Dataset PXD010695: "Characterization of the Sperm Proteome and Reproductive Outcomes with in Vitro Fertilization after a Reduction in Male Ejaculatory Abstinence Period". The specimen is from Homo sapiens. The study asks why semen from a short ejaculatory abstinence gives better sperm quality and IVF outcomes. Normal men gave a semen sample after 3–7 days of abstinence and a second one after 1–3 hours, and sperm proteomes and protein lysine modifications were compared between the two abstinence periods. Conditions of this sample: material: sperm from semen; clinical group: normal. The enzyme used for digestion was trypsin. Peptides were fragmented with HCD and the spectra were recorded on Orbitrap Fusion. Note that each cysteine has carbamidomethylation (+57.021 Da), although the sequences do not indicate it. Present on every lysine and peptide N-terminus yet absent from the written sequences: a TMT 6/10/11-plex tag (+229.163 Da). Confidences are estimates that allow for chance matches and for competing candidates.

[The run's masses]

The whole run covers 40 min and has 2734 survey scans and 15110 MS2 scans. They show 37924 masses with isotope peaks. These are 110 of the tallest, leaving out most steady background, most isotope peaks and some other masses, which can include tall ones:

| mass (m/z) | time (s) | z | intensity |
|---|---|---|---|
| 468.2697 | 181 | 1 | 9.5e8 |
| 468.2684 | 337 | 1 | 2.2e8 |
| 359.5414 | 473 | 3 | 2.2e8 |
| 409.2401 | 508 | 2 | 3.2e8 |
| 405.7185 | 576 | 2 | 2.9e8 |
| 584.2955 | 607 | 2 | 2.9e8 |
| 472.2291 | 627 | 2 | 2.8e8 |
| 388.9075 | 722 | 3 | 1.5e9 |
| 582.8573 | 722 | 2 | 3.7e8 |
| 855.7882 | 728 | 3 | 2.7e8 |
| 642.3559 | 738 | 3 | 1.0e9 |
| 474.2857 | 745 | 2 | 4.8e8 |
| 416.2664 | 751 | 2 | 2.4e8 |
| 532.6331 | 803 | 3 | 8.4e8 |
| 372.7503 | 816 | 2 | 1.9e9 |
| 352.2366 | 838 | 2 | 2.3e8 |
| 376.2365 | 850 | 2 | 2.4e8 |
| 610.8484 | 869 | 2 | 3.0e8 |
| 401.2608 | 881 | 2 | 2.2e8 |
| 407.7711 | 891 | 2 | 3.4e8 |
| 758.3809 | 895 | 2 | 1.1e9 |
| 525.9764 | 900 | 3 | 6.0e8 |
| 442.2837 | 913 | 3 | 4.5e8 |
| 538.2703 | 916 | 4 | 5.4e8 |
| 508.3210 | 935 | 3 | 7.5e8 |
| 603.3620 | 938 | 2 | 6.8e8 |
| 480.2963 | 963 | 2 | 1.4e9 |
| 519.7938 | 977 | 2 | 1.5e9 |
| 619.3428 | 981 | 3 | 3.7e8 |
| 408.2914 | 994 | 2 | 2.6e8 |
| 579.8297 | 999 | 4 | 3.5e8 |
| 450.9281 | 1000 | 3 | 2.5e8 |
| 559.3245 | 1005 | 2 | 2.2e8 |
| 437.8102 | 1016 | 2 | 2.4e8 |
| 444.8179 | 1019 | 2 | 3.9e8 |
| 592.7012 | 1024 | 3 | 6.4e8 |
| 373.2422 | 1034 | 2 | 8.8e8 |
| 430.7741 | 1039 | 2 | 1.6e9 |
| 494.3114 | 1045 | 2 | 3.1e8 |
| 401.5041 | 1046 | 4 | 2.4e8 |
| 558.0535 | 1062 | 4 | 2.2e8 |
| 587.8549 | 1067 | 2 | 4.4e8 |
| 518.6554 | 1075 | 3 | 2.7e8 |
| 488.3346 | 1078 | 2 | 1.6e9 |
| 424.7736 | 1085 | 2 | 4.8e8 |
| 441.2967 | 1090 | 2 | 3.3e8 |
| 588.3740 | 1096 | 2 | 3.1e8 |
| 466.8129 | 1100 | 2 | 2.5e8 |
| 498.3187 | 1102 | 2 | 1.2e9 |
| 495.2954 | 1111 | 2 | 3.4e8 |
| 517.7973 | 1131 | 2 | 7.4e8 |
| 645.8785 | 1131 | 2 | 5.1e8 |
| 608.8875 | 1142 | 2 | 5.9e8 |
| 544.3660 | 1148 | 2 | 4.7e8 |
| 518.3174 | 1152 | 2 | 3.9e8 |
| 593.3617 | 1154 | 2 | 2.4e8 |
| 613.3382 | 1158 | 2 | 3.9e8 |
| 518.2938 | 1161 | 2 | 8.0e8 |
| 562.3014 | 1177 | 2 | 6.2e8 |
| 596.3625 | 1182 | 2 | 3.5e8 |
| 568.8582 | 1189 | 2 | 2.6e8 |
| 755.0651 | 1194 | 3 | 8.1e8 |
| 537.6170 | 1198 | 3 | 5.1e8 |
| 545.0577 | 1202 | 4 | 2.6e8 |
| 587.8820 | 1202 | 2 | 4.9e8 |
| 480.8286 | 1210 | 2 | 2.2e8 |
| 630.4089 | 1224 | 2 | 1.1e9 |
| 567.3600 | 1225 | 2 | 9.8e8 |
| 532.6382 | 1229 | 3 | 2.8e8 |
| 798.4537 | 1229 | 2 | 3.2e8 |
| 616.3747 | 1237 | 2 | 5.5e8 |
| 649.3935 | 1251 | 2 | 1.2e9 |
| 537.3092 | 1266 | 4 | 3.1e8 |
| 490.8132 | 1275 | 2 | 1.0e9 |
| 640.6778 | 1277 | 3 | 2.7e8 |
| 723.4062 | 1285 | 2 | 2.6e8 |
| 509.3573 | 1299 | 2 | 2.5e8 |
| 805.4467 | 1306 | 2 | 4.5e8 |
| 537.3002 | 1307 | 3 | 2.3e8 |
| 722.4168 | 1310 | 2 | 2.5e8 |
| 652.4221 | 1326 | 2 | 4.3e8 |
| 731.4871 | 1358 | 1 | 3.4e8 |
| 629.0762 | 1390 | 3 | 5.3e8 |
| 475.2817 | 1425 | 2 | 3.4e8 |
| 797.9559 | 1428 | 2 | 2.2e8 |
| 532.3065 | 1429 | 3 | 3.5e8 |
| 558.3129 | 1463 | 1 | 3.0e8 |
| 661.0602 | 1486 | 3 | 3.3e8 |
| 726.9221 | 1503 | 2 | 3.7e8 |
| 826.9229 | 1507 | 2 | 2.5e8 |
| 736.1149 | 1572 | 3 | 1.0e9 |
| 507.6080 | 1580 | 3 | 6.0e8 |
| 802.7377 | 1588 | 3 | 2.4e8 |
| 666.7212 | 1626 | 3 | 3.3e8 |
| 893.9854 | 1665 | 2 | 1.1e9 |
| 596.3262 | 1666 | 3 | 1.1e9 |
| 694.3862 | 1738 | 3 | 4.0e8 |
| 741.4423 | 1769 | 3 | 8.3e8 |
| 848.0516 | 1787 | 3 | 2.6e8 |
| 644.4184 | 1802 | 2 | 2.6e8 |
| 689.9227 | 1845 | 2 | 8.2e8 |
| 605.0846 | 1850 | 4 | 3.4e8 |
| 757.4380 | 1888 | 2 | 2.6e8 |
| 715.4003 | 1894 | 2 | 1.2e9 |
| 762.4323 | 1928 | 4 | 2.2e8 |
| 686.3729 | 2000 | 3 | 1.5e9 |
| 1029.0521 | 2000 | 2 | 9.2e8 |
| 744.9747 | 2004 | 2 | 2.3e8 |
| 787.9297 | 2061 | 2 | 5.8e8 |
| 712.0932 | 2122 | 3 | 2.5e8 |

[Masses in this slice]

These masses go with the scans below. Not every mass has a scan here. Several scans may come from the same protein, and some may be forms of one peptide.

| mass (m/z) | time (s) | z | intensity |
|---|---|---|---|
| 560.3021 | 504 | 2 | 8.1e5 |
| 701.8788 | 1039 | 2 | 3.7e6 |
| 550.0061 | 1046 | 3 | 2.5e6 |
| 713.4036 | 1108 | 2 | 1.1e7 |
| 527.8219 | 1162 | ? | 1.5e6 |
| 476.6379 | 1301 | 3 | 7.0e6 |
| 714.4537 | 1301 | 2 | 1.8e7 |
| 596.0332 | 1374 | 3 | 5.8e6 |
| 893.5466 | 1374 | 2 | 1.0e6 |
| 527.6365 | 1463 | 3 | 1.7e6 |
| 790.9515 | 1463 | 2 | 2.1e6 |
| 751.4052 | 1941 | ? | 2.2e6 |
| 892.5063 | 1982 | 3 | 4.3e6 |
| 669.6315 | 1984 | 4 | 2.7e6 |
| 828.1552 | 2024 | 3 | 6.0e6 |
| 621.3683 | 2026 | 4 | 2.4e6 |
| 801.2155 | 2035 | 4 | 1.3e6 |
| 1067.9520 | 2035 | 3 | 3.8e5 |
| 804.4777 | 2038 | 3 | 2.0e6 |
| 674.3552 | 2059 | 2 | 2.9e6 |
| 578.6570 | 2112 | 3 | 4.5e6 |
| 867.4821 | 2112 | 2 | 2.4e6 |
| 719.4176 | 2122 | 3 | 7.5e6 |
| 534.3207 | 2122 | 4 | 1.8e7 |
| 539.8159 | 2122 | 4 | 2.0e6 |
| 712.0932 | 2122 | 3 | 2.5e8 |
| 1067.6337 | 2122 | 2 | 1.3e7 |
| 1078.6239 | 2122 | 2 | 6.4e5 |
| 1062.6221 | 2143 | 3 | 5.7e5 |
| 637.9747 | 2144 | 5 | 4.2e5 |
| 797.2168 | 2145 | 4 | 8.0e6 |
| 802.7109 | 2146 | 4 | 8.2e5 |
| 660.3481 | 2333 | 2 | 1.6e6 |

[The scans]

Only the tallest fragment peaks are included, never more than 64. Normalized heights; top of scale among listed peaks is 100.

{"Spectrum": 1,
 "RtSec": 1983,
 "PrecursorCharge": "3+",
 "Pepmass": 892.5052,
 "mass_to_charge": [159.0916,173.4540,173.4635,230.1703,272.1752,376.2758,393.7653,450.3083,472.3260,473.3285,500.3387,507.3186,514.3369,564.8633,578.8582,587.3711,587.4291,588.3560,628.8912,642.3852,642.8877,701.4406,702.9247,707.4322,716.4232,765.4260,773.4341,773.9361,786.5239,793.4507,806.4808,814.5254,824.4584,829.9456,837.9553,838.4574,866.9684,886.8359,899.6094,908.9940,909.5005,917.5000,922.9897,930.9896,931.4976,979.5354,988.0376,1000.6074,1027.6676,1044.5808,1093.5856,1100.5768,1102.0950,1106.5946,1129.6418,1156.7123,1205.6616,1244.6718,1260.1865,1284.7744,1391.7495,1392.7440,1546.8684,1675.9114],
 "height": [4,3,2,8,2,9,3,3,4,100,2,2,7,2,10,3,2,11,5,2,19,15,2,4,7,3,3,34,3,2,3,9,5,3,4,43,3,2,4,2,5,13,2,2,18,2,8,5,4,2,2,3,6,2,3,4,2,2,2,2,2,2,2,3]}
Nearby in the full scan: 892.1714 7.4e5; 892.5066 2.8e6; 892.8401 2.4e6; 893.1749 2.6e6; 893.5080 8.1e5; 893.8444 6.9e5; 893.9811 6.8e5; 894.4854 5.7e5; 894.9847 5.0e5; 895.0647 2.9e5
What each peak is: y1 = 376.2758 | y2 = 473.3285 | y3 = 588.3560 | y4 = 701.4406 | y5 = 814.5254 | y6 = 1000.6074 | y7 = 1129.6418 | y8 = 1244.6718 | y9 = 1391.7495 | b1 = 587.4291 | b3 = 786.5239 | b3^2 = 393.7653 | b4 = 899.6094 | b4^2 = 450.3083 | b5 = 1027.6676 | b5^2 = 514.3369 | b6 = 1156.7123 | b6^2 = 578.8582 | b7 = 1284.7744 | b7^2 = 642.8877 | b8^2 = 716.4232 | b9 = 1546.8684 | b9^2 = 773.9361 | b10 = 1675.9114 | b10^2 = 838.4574 | b11^2 = 931.4976 | b12^2 = 988.0376 | b13^2 = 1044.5808 | b14^2 = 1102.0950 | b9-NH3^2 = 765.4260 | b10-NH3^2 = 829.9456 | b11-NH3^2 = 922.9897 | b14-NH3^2 = 1093.5856 | precursor-NH3^3 = 886.8359 | imm(W) = 159.0916 | tag ion = 230.1703 | y9 M+1 = 1392.7440
Rank 1: KQALQEQFDEWILDPK
Confidence: 0.99

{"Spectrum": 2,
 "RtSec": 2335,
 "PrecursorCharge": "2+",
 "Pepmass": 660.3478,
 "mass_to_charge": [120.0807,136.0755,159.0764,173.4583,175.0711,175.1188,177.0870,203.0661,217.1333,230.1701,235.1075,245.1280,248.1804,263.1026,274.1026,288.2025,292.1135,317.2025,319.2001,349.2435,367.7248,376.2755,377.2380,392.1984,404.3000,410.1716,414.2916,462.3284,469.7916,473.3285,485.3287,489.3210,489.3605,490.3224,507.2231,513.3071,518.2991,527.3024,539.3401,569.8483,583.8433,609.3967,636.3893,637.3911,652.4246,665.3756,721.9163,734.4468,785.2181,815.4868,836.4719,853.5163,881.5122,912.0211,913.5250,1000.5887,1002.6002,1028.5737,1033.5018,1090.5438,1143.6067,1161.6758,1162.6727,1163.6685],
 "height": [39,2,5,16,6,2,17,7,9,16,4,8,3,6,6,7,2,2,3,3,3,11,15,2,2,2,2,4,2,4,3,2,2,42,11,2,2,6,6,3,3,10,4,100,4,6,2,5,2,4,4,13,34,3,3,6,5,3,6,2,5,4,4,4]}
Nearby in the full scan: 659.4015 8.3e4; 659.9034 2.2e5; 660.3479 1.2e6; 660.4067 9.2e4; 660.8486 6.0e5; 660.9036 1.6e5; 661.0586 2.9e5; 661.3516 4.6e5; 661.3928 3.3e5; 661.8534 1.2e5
What each peak is: y2 = 177.0870 | y3 = 292.1135 | b1 = 377.2380 | b2 = 490.3224 | b3 = 637.3911 | b4 = 734.4468 | b5 = 881.5122 | b6 = 1028.5737 | b7 = 1143.6067 | y2-H2O = 159.0764 | y3-H2O = 274.1026 | a1 = 349.2435 | a2 = 462.3284 | a3 = 609.3967 | a5 = 853.5163 | a6 = 1000.5887 | internal DS-CO = 175.0711 | internal DS = 203.0661 | internal FP-CO = 217.1333 | internal FD-CO = 235.1075 | internal FP = 245.1280 | internal FD = 263.1026 | internal FPF = 392.1984 | internal FFD = 410.1716 | internal PFFD = 507.2231 | imm(F) = 120.0807 | tag ion = 230.1701
Rank 1: FLFPFFDSA
Confidence: 0.99

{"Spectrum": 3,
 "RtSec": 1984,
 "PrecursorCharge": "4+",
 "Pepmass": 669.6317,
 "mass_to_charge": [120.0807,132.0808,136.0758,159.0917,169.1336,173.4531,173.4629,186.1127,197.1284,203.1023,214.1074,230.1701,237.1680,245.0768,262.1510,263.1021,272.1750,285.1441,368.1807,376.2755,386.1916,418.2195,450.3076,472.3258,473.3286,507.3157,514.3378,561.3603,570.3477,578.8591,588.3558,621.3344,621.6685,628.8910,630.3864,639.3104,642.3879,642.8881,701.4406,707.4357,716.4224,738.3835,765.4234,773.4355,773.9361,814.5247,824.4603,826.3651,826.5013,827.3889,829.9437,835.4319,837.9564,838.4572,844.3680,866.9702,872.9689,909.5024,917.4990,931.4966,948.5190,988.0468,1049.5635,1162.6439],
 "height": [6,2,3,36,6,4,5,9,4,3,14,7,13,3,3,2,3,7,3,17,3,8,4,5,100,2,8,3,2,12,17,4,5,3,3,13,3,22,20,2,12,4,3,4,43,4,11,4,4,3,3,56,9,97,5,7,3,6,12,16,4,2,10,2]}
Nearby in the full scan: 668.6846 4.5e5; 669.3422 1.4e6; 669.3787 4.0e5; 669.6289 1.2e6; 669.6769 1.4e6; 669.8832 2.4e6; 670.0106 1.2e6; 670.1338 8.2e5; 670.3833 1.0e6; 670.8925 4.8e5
Same neutral mass as scan 1, in a different charge state and at about the same time. Shared peaks include that scan's b10^2, b11^2, b12^2, y1, y2, y3, y4 and y5.
What each peak is: y1 = 376.2755 | y2 = 473.3286 | y2^2 = 237.1680 | y3 = 588.3558 | y4 = 701.4406 | y5 = 814.5247 | b4^2 = 450.3076 | b5^2 = 514.3378 | b6^2 = 578.8591 | b7^2 = 642.8881 | b8^2 = 716.4224 | b9^2 = 773.9361 | b10^2 = 838.4572 | b11^2 = 931.4966 | b12^2 = 988.0468 | y3-H2O = 570.3477 | b9-NH3^2 = 765.4234 | b10-NH3^2 = 829.9437 | internal DE = 245.0768 | internal FD = 263.1021 | imm(F) = 120.0807 | imm(W) = 159.0917 | tag ion = 230.1701
Rank 1: KQALQEQFDEWILDPK
Confidence: 0.99

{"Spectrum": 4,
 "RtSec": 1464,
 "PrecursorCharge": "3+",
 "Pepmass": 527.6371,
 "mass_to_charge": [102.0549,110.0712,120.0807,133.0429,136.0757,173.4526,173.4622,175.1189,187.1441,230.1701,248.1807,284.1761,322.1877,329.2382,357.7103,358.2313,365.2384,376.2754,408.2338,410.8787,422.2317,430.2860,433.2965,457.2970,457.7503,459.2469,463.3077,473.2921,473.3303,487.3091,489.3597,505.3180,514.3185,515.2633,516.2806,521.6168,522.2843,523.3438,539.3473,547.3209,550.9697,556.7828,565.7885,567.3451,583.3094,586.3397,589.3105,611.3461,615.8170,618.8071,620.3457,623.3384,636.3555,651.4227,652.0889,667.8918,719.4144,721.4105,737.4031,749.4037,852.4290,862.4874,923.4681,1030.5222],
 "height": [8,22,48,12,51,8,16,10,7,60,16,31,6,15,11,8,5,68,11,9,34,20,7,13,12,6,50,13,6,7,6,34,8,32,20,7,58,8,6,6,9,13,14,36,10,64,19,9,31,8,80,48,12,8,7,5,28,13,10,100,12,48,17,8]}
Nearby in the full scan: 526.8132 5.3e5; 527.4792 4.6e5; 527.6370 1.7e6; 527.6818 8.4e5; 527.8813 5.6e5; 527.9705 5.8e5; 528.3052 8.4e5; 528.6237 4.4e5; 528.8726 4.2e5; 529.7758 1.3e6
What each peak is: y1 = 376.2754 | y2 = 505.3180 | y3 = 620.3457 | y4 = 719.4144 | b1 = 358.2313 | b2 = 457.2970 | b3 = 586.3397 | b4 = 749.4037 | b5 = 862.4874 | y2-H2O = 487.3091 | a4 = 721.4105 | imm(E) = 102.0549 | imm(Y) = 136.0757 | tag ion = 230.1701
Rank 1: QVEYLVN[Deamidated]EK
Confidence: 0.99

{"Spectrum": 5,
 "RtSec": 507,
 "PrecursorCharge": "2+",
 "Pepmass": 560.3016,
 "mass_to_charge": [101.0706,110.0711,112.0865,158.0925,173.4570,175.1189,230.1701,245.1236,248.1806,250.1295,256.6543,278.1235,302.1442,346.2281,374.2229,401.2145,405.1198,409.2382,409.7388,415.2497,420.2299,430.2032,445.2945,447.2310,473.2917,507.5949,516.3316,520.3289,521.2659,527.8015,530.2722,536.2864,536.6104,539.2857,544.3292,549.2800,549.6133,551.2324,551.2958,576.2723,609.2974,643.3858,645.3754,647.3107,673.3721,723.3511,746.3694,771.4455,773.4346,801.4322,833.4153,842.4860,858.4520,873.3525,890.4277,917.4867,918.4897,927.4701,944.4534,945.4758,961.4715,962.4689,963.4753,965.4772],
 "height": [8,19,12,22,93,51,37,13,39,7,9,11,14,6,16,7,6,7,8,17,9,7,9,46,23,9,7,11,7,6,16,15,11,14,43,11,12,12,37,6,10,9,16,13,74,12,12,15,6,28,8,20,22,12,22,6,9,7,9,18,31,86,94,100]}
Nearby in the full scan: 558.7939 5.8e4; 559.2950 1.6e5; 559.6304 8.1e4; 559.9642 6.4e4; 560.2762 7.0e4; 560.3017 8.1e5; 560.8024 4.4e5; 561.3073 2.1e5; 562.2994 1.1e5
What each peak is: y1 = 175.1189 | y4 = 447.2310 | y5 = 576.2723 | y6 = 647.3107 | y8 = 833.4153 | b2 = 374.2229 | b3 = 473.2917 | b4 = 544.3292 | b5 = 673.3721 | b6 = 801.4322 | b7 = 858.4520 | b8 = 945.4758 | y1-NH3 = 158.0925 | y2-NH3 = 245.1236 | y3-NH3 = 302.1442 | y4-NH3 = 430.2032 | b8-H2O = 927.4701 | a2 = 346.2281 | a3 = 445.2945 | a4 = 516.3316 | a5 = 645.3754 | a6 = 773.4346 | a8 = 917.4867 | precursor-H2O^2 = 551.2958 | imm(Q) = 101.0706 | imm(R-NH3) = 112.0865 | tag ion = 230.1701
Rank 1: GSVAEQGSR
Confidence: 0.99

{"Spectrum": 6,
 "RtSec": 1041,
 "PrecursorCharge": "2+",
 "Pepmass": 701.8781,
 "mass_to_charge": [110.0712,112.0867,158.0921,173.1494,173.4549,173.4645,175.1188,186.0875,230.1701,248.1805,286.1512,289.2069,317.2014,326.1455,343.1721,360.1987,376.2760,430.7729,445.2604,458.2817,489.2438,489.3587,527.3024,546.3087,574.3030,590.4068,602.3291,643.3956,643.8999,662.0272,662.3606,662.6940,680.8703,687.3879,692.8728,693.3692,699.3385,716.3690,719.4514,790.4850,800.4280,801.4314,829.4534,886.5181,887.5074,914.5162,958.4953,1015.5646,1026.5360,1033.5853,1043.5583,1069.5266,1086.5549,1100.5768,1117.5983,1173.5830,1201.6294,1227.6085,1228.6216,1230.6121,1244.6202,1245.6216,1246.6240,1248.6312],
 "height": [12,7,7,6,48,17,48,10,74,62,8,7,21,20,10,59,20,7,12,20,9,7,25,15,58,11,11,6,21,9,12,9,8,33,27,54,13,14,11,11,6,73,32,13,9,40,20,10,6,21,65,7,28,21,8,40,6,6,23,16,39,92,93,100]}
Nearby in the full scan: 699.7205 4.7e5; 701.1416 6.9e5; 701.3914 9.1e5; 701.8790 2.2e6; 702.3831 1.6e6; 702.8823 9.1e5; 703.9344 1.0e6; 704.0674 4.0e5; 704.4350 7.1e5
What each peak is: y1 = 175.1188 | y3 = 360.1987 | y4 = 489.2438 | y5 = 602.3291 | y6 = 716.3690 | y7 = 829.4534 | y8 = 958.4953 | y9 = 1086.5549 | b1 = 317.2014 | b2 = 445.2604 | b3 = 574.3030 | b4 = 687.3879 | b5 = 801.4314 | b6 = 914.5162 | b7 = 1043.5583 | b8 = 1100.5768 | y1-NH3 = 158.0921 | y2-NH3 = 286.1512 | y3-NH3 = 343.1721 | y6-NH3 = 699.3385 | y9-NH3 = 1069.5266 | b7-NH3 = 1026.5360 | a1 = 289.2069 | a3 = 546.3087 | a6 = 886.5181 | a7 = 1015.5646 | precursor-H2O^2 = 692.8728 | precursor-NH3^2 = 693.3692 | internal GQ = 186.0875 | imm(R-NH3) = 112.0867 | tag ion = 230.1701
Rank 1: SQELNLEGQR
Confidence: 0.99

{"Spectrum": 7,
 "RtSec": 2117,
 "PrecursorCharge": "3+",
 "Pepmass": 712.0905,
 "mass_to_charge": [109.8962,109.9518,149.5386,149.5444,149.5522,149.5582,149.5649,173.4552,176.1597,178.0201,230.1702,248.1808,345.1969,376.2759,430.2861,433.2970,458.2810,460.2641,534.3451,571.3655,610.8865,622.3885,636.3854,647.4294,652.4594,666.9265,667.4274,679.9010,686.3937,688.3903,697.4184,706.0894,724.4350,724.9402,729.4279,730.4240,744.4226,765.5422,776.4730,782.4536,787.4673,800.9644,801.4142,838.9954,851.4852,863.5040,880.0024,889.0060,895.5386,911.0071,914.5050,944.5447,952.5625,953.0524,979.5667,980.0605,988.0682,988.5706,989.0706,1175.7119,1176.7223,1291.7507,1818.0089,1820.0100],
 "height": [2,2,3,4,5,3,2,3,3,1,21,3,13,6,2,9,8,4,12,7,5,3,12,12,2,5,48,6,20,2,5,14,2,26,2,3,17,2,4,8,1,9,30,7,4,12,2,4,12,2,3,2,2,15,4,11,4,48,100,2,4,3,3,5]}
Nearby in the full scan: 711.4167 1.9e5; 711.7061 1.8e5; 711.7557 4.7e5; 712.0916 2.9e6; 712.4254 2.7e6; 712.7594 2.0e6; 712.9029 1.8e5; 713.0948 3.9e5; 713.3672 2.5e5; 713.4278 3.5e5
What each peak is: y1 = 376.2759 | y2 = 433.2970 | y3 = 534.3451 | y4 = 647.4294 | y5 = 776.4730 | y6 = 863.5040 | y7^2 = 610.8865 | y8^2 = 667.4274 | y9^2 = 724.9402 | y10^2 = 782.4536 | y11^2 = 838.9954 | y12^2 = 895.5386 | b1 = 345.1969 | b2 = 458.2810 | b3 = 571.3655 | b4 = 686.3937 | b5 = 801.4142 | b6 = 914.5050 | b7^2 = 636.3854 | b8^2 = 679.9010 | b9^2 = 744.4226 | b10^2 = 800.9644 | b11^2 = 851.4852 | b12^2 = 880.0024 | a2 = 430.2861 | precursor-H2O^3 = 706.0894 | tag ion = 230.1702
Rank 1: DLLDDLKSELTGK
Confidence: 0.99

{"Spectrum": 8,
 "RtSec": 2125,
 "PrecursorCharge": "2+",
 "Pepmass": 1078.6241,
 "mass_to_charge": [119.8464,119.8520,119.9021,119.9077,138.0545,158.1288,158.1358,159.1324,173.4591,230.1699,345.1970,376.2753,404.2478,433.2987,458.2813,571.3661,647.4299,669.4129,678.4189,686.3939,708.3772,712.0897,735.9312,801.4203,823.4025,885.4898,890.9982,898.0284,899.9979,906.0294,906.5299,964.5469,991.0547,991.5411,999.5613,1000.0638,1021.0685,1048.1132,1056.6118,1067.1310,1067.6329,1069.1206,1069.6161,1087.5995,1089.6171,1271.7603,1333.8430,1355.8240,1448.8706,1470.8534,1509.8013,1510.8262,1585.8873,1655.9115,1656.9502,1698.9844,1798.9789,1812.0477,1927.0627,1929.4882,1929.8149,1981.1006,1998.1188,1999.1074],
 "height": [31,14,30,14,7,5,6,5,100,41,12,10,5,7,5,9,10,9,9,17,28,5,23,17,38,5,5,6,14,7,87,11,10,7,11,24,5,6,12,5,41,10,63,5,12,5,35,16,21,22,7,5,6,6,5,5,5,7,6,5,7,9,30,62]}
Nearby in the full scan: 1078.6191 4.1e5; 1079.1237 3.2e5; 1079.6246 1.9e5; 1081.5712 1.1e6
Compared with scan 7, the neutral mass is about 21.98 Da heavier. Shared peaks include scan 7's b1, b2, b3, b4, b5, y1, y2 and y4. Moved by the same mass, divided by the ion's charge: that scan's b12^2 to 890.9982, y6 to 885.4898, y8^2 to 678.4189, y9^2 to 735.9312, y12^2 to 906.5299.
What each peak is: y1 = 376.2753 | y2 = 433.2987 | y4 = 647.4299 | y6 = 885.4898 | y8 = 1355.8240 | y8^2 = 678.4189 | y9 = 1470.8534 | y9^2 = 735.9312 | y10 = 1585.8873 | y11 = 1698.9844 | y12 = 1812.0477 | y12^2 = 906.5299 | b1 = 345.1970 | b2 = 458.2813 | b3 = 571.3661 | b4 = 686.3939 | b5 = 801.4203 | b7 = 1271.7603 | b9 = 1509.8013 | b12^2 = 890.9982 | y8-H2O^2 = 669.4129 | y12-NH3^2 = 898.0284 | precursor-H2O^2 = 1069.6161 | tag ion = 230.1699
Rank 1: DLLDDLKSELTGK, carrying a sodium ion in place of a proton (+21.982 Da) at an undetermined site
Confidence: 0.90

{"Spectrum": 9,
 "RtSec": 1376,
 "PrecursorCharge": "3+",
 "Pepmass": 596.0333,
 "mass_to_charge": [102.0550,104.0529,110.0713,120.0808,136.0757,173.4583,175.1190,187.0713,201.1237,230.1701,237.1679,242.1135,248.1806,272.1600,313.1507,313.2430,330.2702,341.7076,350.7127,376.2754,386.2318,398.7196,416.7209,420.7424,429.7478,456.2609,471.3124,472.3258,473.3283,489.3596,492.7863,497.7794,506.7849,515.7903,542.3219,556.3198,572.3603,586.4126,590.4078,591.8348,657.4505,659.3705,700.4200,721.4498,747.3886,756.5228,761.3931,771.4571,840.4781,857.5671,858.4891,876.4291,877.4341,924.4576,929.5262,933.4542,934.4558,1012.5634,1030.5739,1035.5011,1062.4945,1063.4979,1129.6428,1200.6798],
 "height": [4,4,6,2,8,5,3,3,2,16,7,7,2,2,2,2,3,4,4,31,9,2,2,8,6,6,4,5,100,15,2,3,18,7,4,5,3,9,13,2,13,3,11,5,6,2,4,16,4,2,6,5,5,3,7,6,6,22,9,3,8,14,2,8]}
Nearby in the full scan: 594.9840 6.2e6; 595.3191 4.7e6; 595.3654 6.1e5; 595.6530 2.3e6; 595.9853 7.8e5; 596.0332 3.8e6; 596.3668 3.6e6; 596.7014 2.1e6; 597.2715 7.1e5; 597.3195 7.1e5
What each peak is: y1 = 376.2754 | y2 = 473.3283 | y2^2 = 237.1679 | y3 = 586.4126 | y4 = 657.4505 | y5 = 756.5228 | y6 = 857.5671 | b2 = 471.3124 | b3 = 572.3603 | b4 = 700.4200 | b5 = 771.4571 | b6 = 858.4891 | b7 = 929.5262 | b8 = 1030.5739 | b9 = 1129.6428 | b10 = 1200.6798 | b6-H2O = 840.4781 | b8-H2O = 1012.5634 | internal TV = 201.1237 | internal ATV = 272.1600 | tag ion = 230.1701
Rank 1: LQTQASATVAIPK
Confidence: 0.99

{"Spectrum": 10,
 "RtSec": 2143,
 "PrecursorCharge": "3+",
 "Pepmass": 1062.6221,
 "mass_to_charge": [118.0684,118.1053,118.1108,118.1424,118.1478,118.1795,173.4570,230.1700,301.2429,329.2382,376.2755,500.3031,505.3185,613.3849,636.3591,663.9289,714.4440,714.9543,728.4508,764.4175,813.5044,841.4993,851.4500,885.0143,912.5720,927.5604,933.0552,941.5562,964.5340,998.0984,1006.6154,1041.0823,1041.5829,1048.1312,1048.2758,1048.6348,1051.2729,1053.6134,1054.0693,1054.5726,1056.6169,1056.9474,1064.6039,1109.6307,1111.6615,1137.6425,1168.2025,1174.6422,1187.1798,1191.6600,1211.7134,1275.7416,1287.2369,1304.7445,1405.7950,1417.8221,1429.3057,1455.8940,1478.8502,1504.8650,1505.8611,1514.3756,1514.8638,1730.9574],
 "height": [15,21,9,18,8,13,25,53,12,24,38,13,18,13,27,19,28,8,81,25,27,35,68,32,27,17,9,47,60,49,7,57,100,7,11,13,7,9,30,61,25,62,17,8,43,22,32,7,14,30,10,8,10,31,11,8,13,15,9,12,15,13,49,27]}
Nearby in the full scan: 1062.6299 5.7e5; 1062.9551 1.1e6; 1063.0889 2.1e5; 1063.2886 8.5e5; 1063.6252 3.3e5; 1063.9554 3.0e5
What each peak is: y1 = 376.2755 | y2 = 505.3185 | y3 = 636.3591 | y4 = 764.4175 | y5 = 851.4500 | y6 = 964.5340 | y8 = 1191.6600 | y9 = 1304.7445 | y10 = 1417.8221 | y11 = 1504.8650 | y13 = 1730.9574 | y16^2 = 1137.6425 | y17^2 = 1187.1798 | y19^2 = 1287.2369 | y22^2 = 1429.3057 | b1 = 329.2382 | b3 = 500.3031 | b4 = 613.3849 | b6 = 813.5044 | b7 = 912.5720 | b9^2 = 663.9289 | b10 = 1455.8940 | b10^2 = 728.4508 | b12^2 = 841.4993 | b13^2 = 885.0143 | b14^2 = 941.5562 | b15^2 = 998.0984 | b17^2 = 1111.6615 | b18^2 = 1168.2025 | b19^2 = 1211.7134 | b20^2 = 1275.7416 | b22^2 = 1405.7950 | y8-NH3 = 1174.6422 | b16-NH3^2 = 1053.6134 | a1 = 301.2429 | precursor-H2O^3 = 1056.6169 | precursor-NH3^3 = 1056.9474 | tag ion = 230.1700 | y11 M+1 = 1505.8611
Rank 1: VGNLTVVGKEPESILQVLSQMEK
Confidence: 0.99

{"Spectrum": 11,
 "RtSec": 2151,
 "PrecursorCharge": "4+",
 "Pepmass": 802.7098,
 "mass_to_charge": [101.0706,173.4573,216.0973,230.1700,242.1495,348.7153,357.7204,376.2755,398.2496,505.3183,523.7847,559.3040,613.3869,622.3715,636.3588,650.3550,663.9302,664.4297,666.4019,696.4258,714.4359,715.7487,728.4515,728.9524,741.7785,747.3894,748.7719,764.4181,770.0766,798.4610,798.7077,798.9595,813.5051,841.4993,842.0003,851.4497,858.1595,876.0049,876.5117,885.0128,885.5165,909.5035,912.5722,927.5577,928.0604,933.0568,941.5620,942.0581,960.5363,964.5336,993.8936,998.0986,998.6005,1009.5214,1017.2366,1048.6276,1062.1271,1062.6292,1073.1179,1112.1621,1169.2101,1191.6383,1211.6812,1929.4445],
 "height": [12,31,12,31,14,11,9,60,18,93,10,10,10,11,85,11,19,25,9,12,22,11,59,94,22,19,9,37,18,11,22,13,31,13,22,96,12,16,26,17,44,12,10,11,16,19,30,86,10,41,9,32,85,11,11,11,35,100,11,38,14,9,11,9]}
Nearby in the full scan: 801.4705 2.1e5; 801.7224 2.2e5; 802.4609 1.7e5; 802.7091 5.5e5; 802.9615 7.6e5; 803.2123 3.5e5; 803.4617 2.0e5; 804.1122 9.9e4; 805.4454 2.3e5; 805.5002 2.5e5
What each peak is: nothing assigned
Rank 1: unidentified

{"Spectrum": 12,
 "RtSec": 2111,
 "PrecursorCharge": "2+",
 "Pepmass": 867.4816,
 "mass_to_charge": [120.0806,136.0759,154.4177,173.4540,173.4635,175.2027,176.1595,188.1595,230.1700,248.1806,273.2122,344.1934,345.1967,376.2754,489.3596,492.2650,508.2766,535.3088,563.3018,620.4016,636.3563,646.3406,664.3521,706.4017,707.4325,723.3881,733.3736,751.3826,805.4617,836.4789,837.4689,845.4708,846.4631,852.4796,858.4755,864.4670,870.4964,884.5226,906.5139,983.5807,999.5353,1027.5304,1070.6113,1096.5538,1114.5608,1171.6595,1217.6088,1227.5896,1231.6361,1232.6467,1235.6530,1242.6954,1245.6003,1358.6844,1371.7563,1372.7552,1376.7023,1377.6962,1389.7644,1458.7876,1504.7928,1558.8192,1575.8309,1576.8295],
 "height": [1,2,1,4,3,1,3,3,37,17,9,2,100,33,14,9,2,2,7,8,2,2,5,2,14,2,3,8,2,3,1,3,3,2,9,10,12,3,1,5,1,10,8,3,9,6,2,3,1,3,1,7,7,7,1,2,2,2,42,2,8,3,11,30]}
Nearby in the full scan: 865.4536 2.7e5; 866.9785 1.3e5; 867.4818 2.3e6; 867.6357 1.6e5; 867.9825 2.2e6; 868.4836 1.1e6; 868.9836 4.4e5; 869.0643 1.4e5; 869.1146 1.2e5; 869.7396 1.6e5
What each peak is: y1 = 376.2754 | y2 = 489.3596 | y3 = 620.4016 | y4 = 707.4325 | y5 = 870.4964 | y6 = 983.5807 | y7 = 1070.6113 | y8 = 1171.6595 | y9 = 1242.6954 | y10 = 1389.7644 | b1 = 345.1967 | b2 = 492.2650 | b3 = 563.3018 | b4 = 664.3521 | b5 = 751.3826 | b6 = 864.4670 | b7 = 1027.5304 | b8 = 1114.5608 | b9 = 1245.6003 | b10 = 1358.6844 | y5-H2O = 852.4796 | y10-H2O = 1371.7563 | b4-H2O = 646.3406 | b5-H2O = 733.3736 | b6-H2O = 846.4631 | b8-H2O = 1096.5538 | b9-H2O = 1227.5896 | a3 = 535.3088 | a4 = 636.3563 | a5 = 723.3881 | a7 = 999.5353 | a9 = 1217.6088 | precursor-H2O^2 = 858.4755 | imm(F) = 120.0806 | imm(Y) = 136.0759 | tag ion = 230.1700 | y10-H2O M+1 = 1372.7552
Rank 1: N[Deamidated]FATSLYSMIK
Confidence: 0.99

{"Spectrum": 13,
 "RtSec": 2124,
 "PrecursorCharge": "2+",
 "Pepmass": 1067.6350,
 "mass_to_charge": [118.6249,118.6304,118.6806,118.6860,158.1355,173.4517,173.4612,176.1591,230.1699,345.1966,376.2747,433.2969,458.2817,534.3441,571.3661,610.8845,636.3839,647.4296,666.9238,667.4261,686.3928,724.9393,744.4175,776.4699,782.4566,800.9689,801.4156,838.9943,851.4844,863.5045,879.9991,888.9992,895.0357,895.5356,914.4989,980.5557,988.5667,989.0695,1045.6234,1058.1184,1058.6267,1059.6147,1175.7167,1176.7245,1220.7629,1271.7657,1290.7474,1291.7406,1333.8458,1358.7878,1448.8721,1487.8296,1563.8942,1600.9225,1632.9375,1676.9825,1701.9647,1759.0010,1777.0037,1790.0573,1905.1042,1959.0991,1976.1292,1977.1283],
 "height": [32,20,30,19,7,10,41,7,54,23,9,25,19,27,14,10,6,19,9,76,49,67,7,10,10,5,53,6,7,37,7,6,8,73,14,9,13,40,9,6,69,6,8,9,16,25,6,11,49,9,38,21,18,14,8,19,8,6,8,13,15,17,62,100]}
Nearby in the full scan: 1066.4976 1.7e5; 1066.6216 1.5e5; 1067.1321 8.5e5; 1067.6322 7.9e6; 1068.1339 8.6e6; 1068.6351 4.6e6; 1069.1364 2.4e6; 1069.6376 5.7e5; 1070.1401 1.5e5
Same neutral mass as scan 7, in a different charge state and at about the same time. Recurring here: that scan's y5, y6, y7^2, y8^2, y9^2, y10^2, y11^2 and y12^2.
What each peak is: y1 = 376.2747 | y2 = 433.2969 | y3 = 534.3441 | y4 = 647.4296 | y5 = 776.4699 | y6 = 863.5045 | y7 = 1220.7629 | y7^2 = 610.8845 | y8 = 1333.8458 | y8^2 = 667.4261 | y9 = 1448.8721 | y9^2 = 724.9393 | y10 = 1563.8942 | y10^2 = 782.4566 | y11 = 1676.9825 | y11^2 = 838.9943 | y12 = 1790.0573 | y12^2 = 895.5356 | b1 = 345.1966 | b2 = 458.2817 | b3 = 571.3661 | b4 = 686.3928 | b5 = 801.4156 | b6 = 914.4989 | b7 = 1271.7657 | b7^2 = 636.3839 | b8 = 1358.7878 | b9 = 1487.8296 | b9^2 = 744.4175 | b10 = 1600.9225 | b10^2 = 800.9689 | b11 = 1701.9647 | b11^2 = 851.4844 | b12 = 1759.0010 | b12^2 = 879.9991 | precursor-H2O^2 = 1058.6267 | tag ion = 230.1699
Rank 1: DLLDDLKSELTGK
Confidence: 0.99

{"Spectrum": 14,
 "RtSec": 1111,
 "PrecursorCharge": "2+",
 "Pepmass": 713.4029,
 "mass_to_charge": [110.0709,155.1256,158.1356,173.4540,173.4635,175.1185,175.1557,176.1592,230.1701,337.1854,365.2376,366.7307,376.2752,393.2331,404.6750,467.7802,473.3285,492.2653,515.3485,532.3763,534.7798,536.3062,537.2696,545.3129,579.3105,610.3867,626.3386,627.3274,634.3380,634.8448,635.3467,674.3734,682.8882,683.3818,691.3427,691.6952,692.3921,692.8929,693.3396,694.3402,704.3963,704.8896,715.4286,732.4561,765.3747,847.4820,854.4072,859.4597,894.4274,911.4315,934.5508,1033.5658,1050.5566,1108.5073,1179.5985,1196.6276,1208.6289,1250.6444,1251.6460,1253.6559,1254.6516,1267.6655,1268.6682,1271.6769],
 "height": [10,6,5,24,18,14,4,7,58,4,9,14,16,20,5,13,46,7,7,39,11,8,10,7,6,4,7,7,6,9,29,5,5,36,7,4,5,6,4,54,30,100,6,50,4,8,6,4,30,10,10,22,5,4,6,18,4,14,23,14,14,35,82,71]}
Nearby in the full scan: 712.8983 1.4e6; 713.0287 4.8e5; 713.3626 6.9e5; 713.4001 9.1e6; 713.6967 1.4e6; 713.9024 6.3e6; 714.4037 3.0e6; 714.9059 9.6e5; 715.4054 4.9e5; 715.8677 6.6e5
What each peak is: y1 = 175.1185 | y2 = 532.3763 | y4 = 732.4561 | y4^2 = 366.7307 | y5 = 847.4820 | y6 = 1033.5658 | b1 = 393.2331 | b2 = 579.3105 | b3 = 694.3402 | b4 = 765.3747 | b5 = 894.4274 | b6^2 = 626.3386 | y2-NH3 = 515.3485 | y4-NH3 = 715.4286 | a1 = 365.2376 | precursor-H2O^2 = 704.3963 | precursor-NH3^2 = 704.8896 | tag ion = 230.1701
Rank 1: YWDAEKR
Confidence: 0.90
Apparently also in the isolation window: CFPGYGM[Oxidation]NVQQHPK [z=3] - y1 = 376.2752 | y2 = 473.3285 | b2 = 537.2696 | y3 = 610.3867 | b4 = 691.3427 | b5 = 854.4072 | b6 = 911.4315

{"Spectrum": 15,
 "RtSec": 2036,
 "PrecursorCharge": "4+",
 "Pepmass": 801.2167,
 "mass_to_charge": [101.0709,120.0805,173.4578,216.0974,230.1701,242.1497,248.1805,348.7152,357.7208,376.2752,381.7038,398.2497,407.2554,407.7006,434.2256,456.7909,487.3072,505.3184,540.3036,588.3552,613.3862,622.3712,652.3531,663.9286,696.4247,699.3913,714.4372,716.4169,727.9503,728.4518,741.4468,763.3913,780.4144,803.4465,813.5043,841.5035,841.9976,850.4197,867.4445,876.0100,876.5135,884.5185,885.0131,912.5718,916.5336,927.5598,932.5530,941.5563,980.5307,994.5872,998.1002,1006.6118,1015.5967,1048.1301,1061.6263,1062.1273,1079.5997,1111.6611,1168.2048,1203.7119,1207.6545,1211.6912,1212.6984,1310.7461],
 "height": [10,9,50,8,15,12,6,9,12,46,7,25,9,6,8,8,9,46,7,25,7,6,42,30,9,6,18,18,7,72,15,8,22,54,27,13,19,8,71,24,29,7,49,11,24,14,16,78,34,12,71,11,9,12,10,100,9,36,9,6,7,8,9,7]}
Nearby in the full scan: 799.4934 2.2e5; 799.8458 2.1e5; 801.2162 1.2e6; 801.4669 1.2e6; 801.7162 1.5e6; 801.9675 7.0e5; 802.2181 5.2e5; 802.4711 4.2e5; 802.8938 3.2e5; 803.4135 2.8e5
Relative to scan 10, the neutral mass is about 15.99 Da heavier. Shared peaks include that scan's b12^2, b13^2, b14^2, b15^2, b17^2, b18^2, y1 and y2. Shifted by that mass: scan 10's y3 to 652.3531, y4 to 780.4144, y5 to 867.4445, y6 to 980.5307, y8 to 1207.6545.
What each peak is: y1 = 376.2752 | y2 = 505.3184 | y3 = 652.3531 | y4 = 780.4144 | y5 = 867.4445 | y5^2 = 434.2256 | y6 = 980.5307 | y7 = 1079.5997 | y7^2 = 540.3036 | y8 = 1207.6545 | b4 = 613.3862 | b5 = 714.4372 | b6 = 813.5043 | b7 = 912.5718 | b9^2 = 663.9286 | b10^2 = 728.4518 | b12^2 = 841.5035 | b13^2 = 885.0131 | b14^2 = 941.5563 | b15^2 = 998.1002 | b16^2 = 1062.1273 | b17^2 = 1111.6611 | b18^2 = 1168.2048 | y2-H2O = 487.3072 | y3-CH4SO = 588.3552 | y4-CH4SO = 716.4169 | y4-NH3 = 763.3913 | y4-H2O^2 = 381.7038 | y5-CH4SO = 803.4465 | y5-NH3 = 850.4197 | y6-CH4SO = 916.5336 | y7-CH4SO = 1015.5967 | b5-H2O = 696.4247 | b13-H2O^2 = 876.0100 | b14-H2O^2 = 932.5530 | internal SQ = 216.0974 | internal LQ = 242.1497 | imm(Q) = 101.0709 | tag ion = 230.1701 | b12^2 M+1 = 841.9976 | b13-H2O^2 M+1 = 876.5135
Rank 1: VGNLTVVGKEPESILQVLSQM[Oxidation]EK
Confidence: 0.99

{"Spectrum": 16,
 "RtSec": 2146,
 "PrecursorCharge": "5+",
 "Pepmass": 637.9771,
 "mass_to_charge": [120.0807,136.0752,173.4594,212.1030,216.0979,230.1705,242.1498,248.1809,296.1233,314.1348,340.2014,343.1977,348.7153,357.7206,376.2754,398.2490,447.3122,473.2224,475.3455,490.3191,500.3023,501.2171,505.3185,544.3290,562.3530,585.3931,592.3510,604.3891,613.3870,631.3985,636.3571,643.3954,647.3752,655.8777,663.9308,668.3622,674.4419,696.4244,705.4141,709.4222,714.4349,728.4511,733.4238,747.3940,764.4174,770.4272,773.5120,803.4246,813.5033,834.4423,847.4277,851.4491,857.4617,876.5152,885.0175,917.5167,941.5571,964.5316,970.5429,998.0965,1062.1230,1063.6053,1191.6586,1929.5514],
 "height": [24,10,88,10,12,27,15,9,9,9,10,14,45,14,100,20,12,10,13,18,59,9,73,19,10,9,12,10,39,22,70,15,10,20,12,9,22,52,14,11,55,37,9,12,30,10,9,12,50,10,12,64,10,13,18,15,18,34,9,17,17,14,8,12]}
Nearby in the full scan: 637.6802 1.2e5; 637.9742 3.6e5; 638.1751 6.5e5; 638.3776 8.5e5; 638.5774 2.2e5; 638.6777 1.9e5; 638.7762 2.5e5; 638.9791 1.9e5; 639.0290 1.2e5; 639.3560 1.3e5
The same neutral mass as scan 10, in a different charge state and at about the same time. Shared peaks include that scan's b15^2, y1, y2, y3, y4, y5, y6 and y8.
What each peak is: y1 = 376.2754 | y2 = 505.3185 | y3 = 636.3571 | y4 = 764.4174 | y5 = 851.4491 | y6 = 964.5316 | y7 = 1063.6053 | y8 = 1191.6586 | y10^2 = 709.4222 | b3 = 500.3023 | b4 = 613.3870 | b5 = 714.4349 | b6 = 813.5033 | b9^2 = 663.9308 | b10^2 = 728.4511 | b13^2 = 885.0175 | b14^2 = 941.5571 | b15^2 = 998.0965 | b16^2 = 1062.1230 | y4-NH3 = 747.3940 | y13-NH3^2 = 857.4617 | b5-H2O = 696.4244 | a4 = 585.3931 | internal SQ = 216.0979 | internal LQ = 242.1498 | internal PES-H2O = 296.1233 | internal PES = 314.1348 | internal GKE = 544.3290 | internal VGKE = 643.3954 | internal PESILQ = 668.3622 | tag ion = 230.1705
Rank 1: VGNLTVVGKEPESILQVLSQMEK
Confidence: 0.99

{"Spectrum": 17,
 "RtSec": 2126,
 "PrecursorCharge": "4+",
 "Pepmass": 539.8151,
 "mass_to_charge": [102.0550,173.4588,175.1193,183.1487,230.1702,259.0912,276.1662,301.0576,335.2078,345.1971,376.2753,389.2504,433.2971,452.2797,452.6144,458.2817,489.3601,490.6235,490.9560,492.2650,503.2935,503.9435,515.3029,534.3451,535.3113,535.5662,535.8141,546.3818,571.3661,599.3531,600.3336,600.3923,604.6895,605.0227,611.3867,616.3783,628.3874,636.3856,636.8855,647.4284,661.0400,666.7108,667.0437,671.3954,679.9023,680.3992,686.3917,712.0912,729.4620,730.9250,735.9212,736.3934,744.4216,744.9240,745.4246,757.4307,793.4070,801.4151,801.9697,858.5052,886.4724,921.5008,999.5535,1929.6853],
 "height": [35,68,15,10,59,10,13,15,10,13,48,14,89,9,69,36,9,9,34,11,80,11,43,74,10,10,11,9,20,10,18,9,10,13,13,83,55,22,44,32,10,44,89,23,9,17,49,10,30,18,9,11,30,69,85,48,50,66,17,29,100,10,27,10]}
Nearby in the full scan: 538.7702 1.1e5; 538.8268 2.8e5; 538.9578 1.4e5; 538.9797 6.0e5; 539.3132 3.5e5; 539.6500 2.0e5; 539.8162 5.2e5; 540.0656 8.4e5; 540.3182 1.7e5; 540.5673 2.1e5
The same neutral mass as scan 8, at another charge and at about the same time. The peaks in common include scan 8's b1, b2, b3, b4, b5, y1, y2 and y4.
What each peak is: y1 = 376.2753 | y2 = 433.2971 | y3 = 534.3451 | y4 = 647.4284 | y8^3 = 452.6144 | y9^3 = 490.9560 | y12^3 = 604.6895 | b1 = 345.1971 | b2 = 458.2817 | b3 = 571.3661 | b4 = 686.3917 | b5 = 801.4151 | b7^2 = 636.3856 | b8^2 = 679.9023 | precursor-H2O^4 = 535.3113 | tag ion = 230.1702 | precursor-H2O^4 M+1 = 535.5662 | precursor-H2O^4 M+2 = 535.8141 | y12^3 M+1 = 605.0227
Rank 1: DLLDDLKSELTGK + a sodium ion in place of a proton (+21.982 Da) (site open)
Confidence: 0.90

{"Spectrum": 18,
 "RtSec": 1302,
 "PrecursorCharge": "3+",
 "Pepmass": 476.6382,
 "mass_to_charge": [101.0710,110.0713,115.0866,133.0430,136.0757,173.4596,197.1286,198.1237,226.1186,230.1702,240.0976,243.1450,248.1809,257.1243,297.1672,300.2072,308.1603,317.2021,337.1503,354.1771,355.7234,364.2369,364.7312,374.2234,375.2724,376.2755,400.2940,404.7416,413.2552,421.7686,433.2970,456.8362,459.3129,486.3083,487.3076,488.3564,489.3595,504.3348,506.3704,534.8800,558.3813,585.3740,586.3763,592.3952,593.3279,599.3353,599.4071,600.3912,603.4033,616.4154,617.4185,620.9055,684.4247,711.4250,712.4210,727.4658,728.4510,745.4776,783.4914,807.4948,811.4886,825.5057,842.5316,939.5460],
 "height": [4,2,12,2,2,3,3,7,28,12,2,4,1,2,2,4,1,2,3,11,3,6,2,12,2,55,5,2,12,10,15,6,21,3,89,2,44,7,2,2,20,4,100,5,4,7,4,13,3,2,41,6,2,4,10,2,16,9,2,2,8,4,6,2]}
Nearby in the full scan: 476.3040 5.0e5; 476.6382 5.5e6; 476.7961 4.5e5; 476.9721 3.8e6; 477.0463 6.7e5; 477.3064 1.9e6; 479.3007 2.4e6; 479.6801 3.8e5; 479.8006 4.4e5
What each peak is: y1 = 376.2755 | y2 = 489.3595 | y3 = 617.4185 | y4 = 745.4776 | y5 = 842.5316 | y5^2 = 421.7686 | b1 = 317.2021 | b2 = 374.2234 | b3 = 487.3076 | b4 = 586.3763 | b6 = 811.4886 | b7 = 939.5460 | y3-H2O = 599.4071 | y3-NH3 = 600.3912 | y4-H2O = 727.4658 | y4-NH3 = 728.4510 | y4-NH3^2 = 364.7312 | y5-NH3 = 825.5057 | y5-NH3^2 = 413.2552 | a3 = 459.3129 | a4 = 558.3813 | a6 = 783.4914 | internal VP = 197.1286 | internal PQ-CO = 198.1237 | internal PQ = 226.1186 | internal QQ = 257.1243 | internal PQQ = 354.1771 | imm(Q) = 101.0710 | tag ion = 230.1702
Rank 1: SGLVPQQIK
Confidence: 0.99

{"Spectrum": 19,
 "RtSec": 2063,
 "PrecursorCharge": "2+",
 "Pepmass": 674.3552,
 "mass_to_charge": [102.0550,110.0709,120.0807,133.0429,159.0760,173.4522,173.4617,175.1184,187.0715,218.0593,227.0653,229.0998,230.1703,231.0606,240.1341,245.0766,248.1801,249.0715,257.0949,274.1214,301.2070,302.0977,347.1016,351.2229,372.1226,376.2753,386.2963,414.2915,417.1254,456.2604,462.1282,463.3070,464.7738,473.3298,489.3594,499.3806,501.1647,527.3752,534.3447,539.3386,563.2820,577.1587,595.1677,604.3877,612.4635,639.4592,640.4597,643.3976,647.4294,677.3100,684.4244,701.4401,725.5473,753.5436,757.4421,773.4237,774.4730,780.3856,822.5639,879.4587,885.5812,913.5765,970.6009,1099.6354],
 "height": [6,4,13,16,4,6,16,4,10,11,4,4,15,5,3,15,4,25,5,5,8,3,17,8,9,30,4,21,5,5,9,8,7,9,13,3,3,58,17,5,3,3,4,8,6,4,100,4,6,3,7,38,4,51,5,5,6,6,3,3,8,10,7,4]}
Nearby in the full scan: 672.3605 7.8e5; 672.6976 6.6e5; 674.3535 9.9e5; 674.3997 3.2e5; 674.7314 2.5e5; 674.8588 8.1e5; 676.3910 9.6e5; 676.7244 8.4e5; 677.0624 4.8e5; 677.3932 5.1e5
What each peak is: y2 = 249.0715 | y5 = 595.1677 | b1 = 301.2070 | b2 = 414.2915 | b3 = 527.3752 | b4 = 640.4597 | b5 = 753.5436 | b6 = 913.5765 | b7 = 970.6009 | b8 = 1099.6354 | y2-H2O = 231.0606 | y4-H2O = 417.1254 | y5-H2O = 577.1587 | a2 = 386.2963 | a3 = 499.3806 | a4 = 612.4635 | a5 = 725.5473 | a6 = 885.5812 | internal GE-CO = 159.0760 | internal GE = 187.0715 | internal CG = 218.0593 | internal ED-H2O = 227.0653 | internal ED = 245.0766 | internal LC = 274.1214 | internal GED = 302.0977 | internal CGE = 347.1016 | internal CGED = 462.1282 | imm(E) = 102.0550 | imm(C(cam)) = 133.0429 | tag ion = 230.1703
Rank 1: ALLLLCGEDD
Confidence: 0.99

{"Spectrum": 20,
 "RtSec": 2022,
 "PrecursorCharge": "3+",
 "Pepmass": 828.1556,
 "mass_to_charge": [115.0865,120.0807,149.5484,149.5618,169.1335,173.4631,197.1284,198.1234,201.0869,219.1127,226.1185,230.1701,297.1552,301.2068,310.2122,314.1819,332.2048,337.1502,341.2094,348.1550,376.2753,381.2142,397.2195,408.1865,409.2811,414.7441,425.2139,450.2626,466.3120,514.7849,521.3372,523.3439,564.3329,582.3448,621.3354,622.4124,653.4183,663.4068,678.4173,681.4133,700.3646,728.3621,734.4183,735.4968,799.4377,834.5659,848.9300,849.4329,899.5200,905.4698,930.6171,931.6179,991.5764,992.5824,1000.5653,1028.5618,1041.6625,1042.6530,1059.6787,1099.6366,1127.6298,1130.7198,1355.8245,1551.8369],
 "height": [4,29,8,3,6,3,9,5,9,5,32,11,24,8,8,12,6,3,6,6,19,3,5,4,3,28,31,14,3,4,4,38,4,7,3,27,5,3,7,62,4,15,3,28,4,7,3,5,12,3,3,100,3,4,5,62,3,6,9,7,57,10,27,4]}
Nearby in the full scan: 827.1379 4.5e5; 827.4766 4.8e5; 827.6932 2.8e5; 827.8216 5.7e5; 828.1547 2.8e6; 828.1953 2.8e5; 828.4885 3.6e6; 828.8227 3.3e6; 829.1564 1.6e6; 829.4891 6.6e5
What each peak is: y1 = 376.2753 | y2 = 523.3439 | y3 = 622.4124 | y4 = 735.4968 | y5 = 834.5659 | y6 = 931.6179 | y6^2 = 466.3120 | y7 = 1059.6787 | y8 = 1130.7198 | y10 = 1355.8245 | y10^2 = 678.4173 | b1 = 301.2068 | b4 = 582.3448 | b5 = 681.4133 | b7 = 899.5200 | b8 = 1028.5618 | b9 = 1127.6298 | b13 = 1551.8369 | y7-NH3 = 1042.6530 | b4-H2O = 564.3329 | b5-H2O = 663.4068 | a5 = 653.4183 | a8 = 1000.5653 | a9 = 1099.6366 | internal VP-CO = 169.1335 | internal VP = 197.1284 | internal PQ-CO = 198.1234 | internal AE = 201.0869 | internal FA = 219.1127 | internal PQ = 226.1185 | internal PQA = 297.1552 | internal PVL = 310.2122 | internal FAE = 348.1550 | internal PPSV = 381.2142 | internal PVLV = 409.2811 | internal PQAQ = 425.2139 | internal PQAQPV = 621.3354 | imm(F) = 120.0807 | tag ion = 230.1701
Rank 1: APPSVFAEVPQAQPVLVFK
Confidence: 0.99

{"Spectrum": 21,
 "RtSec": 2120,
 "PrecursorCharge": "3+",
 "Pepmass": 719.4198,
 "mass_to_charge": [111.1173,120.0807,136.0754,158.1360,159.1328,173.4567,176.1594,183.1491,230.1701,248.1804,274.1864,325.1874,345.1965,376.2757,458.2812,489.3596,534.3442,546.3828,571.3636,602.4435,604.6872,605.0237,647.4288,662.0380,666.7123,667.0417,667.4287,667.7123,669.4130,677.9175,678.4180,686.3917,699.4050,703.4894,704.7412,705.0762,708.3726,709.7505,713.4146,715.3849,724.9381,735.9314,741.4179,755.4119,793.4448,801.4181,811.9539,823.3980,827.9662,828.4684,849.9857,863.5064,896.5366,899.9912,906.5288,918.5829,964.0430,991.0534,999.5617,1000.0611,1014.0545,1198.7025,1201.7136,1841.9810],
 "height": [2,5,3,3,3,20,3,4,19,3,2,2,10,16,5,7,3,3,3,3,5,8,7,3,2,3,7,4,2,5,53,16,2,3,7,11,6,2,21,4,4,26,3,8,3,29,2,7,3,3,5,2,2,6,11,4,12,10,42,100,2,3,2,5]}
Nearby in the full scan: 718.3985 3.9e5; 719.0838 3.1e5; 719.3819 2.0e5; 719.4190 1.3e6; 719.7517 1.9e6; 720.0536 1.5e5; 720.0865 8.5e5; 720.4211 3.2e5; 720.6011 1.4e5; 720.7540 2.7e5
Same neutral mass as scan 8, in a different charge state and at about the same time. Recurring here: scan 8's b3, b4, b5, y1, y4, y8^2, y9^2 and y12^2.
What each peak is: y1 = 376.2757 | y3 = 534.3442 | y4 = 647.4288 | y8^2 = 678.4180 | y9^2 = 735.9314 | y10^2 = 793.4448 | y11^2 = 849.9857 | y12^2 = 906.5288 | y12^3 = 604.6872 | b1 = 345.1965 | b2 = 458.2812 | b3 = 571.3636 | b4 = 686.3917 | b5 = 801.4181 | b9^2 = 755.4119 | b10^2 = 811.9539 | y8-H2O^2 = 669.4130 | precursor-H2O^3 = 713.4146 | tag ion = 230.1701 | y12^3 M+1 = 605.0237
Rank 1: DLLDDLKSELTGK, carrying a sodium ion in place of a proton (+21.982 Da) at an undetermined site
Confidence: 0.90

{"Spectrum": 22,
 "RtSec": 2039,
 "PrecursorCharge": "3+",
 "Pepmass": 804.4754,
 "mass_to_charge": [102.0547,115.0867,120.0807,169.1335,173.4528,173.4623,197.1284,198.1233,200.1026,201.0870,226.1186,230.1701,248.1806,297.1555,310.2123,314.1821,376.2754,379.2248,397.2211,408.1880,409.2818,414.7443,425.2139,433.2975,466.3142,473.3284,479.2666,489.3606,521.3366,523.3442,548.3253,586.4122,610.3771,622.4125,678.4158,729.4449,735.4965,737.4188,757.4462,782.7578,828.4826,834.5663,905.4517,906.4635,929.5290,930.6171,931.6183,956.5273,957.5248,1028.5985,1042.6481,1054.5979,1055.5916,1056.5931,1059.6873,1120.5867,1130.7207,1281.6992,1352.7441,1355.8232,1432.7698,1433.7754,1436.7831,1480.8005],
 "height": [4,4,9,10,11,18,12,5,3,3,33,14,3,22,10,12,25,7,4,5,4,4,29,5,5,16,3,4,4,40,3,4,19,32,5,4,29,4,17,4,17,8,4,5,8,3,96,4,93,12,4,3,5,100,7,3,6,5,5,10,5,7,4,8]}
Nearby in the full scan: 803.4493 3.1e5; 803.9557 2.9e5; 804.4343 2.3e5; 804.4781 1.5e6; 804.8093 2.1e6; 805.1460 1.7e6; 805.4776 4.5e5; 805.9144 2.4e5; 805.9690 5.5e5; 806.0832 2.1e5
Compared with scan 20, the neutral mass is about 71.04 Da lighter. Shared peaks include scan 20's y3, y4, y5, y6, y6^2, y8, y10 and y10^2. Shifted by that mass: that scan's b5 to 610.3771 (b4 here), b7 to 828.4826 (b6 here), b8 to 957.5248 (b7 here), b9 to 1056.5931 (b8 here), b13 to 1480.8005 (b12 here).
What each peak is: y1 = 376.2754 | y2 = 523.3442 | y3 = 622.4125 | y4 = 735.4965 | y5 = 834.5663 | y6 = 931.6183 | y6^2 = 466.3142 | y8 = 1130.7207 | y10 = 1355.8232 | y10^2 = 678.4158 | b4 = 610.3771 | b5 = 757.4462 | b6 = 828.4826 | b7 = 957.5248 | b8 = 1056.5931 | b10 = 1281.6992 | b11 = 1352.7441 | b12 = 1480.8005 | y7-NH3 = 1042.6481 | a5 = 729.4449 | a7 = 929.5290 | a8 = 1028.5985 | internal VP-CO = 169.1335 | internal VP = 197.1284 | internal PQ-CO = 198.1233 | internal QA = 200.1026 | internal AE = 201.0870 | internal PQ = 226.1186 | internal PQA = 297.1555 | internal PVL = 310.2123 | internal PVLV = 409.2818 | internal PQAQ = 425.2139 | imm(E) = 102.0547 | imm(F) = 120.0807 | tag ion = 230.1701
Rank 1: PPSVFAEVPQAQPVLVFK
Confidence: 0.99

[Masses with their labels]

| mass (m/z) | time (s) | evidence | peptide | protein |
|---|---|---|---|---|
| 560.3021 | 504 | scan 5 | GSVAEQGSR | EFCAB5 |
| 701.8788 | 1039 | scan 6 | SQELNLEGQR | EFCAB5 |
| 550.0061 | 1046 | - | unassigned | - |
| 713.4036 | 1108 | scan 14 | YWDAEKR | GOT1 |
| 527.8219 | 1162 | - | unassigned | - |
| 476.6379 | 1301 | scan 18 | SGLVPQQIK | HDLBP |
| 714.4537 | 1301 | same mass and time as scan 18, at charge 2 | SGLVPQQIK | HDLBP |
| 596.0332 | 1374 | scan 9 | LQTQASATVAIPK | HDLBP |
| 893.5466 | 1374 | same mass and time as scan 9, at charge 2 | LQTQASATVAIPK | HDLBP |
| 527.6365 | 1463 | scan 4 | QVEYLVN[Deamidated]EK | GOT1 |
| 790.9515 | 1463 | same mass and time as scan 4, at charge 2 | QVEYLVN[Deamidated]EK | GOT1 |
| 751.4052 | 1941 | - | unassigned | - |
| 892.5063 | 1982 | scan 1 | KQALQEQFDEWILDPK | EFCAB5 |
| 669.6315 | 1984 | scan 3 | KQALQEQFDEWILDPK | EFCAB5 |
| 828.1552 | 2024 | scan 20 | APPSVFAEVPQAQPVLVFK | GOT1 |
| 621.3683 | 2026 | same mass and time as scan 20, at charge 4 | APPSVFAEVPQAQPVLVFK | GOT1 |
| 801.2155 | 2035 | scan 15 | VGNLTVVGKEPESILQVLSQM[Oxidation]EK | GOT1 |
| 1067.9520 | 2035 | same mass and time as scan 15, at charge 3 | VGNLTVVGKEPESILQVLSQM[Oxidation]EK | GOT1 |
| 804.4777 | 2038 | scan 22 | PPSVFAEVPQAQPVLVFK | GOT1 |
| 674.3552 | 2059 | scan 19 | ALLLLCGEDD | ANXA5 |
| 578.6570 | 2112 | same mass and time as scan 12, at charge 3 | N[Deamidated]FATSLYSMIK | ANXA5 |
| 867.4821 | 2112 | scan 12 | N[Deamidated]FATSLYSMIK | ANXA5 |
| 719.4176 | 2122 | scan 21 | DLLDDLKSELTGK, carrying a sodium ion in place of a proton (+21.982 Da) at an undetermined site | ANXA5 |
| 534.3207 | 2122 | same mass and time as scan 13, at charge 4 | DLLDDLKSELTGK | ANXA5 |
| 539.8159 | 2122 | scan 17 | DLLDDLKSELTGK plus a sodium ion in place of a proton (+21.982 Da), site not determined | ANXA5 |
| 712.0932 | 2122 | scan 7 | DLLDDLKSELTGK | ANXA5 |
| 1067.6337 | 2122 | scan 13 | DLLDDLKSELTGK | ANXA5 |
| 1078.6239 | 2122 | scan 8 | DLLDDLKSELTGK, carrying a sodium ion in place of a proton (+21.982 Da) at an undetermined site | ANXA5 |
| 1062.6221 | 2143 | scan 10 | VGNLTVVGKEPESILQVLSQMEK | GOT1 |
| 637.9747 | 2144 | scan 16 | VGNLTVVGKEPESILQVLSQMEK | GOT1 |
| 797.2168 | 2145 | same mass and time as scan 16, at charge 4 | VGNLTVVGKEPESILQVLSQMEK | GOT1 |
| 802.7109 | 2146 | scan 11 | unassigned | - |
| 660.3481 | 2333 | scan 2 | FLFPFFDSA | GOT1 |

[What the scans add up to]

- Scans 1, 3, 5 and 6: 3 peptides of EF-hand calcium-binding domain-containing protein 5 (EFCAB5, A4FU69). These scans cover residues 62-71, 286-301 and 621-629 of its 1503 residues.
- Scans 2, 4, 10, 14, 15, 16, 20 and 22: 6 peptides of Aspartate aminotransferase, cytoplasmic (GOT1, P17174). These scans cover residues 2-20, 161-167, 217-225, 268-290 and 370-378 of its 413 residues.
- Scans 7, 8, 12, 13, 17, 19 and 21: 3 peptides of Annexin A5 (ANXA5, P08758). These scans cover residues 64-76, 291-301 and 311-320 of its 320 residues.
- Scans 9 and 18: 2 peptides of Vigilin (HDLBP, Q00341). These scans cover residues 17-25 and 147-159 of its 1268 residues.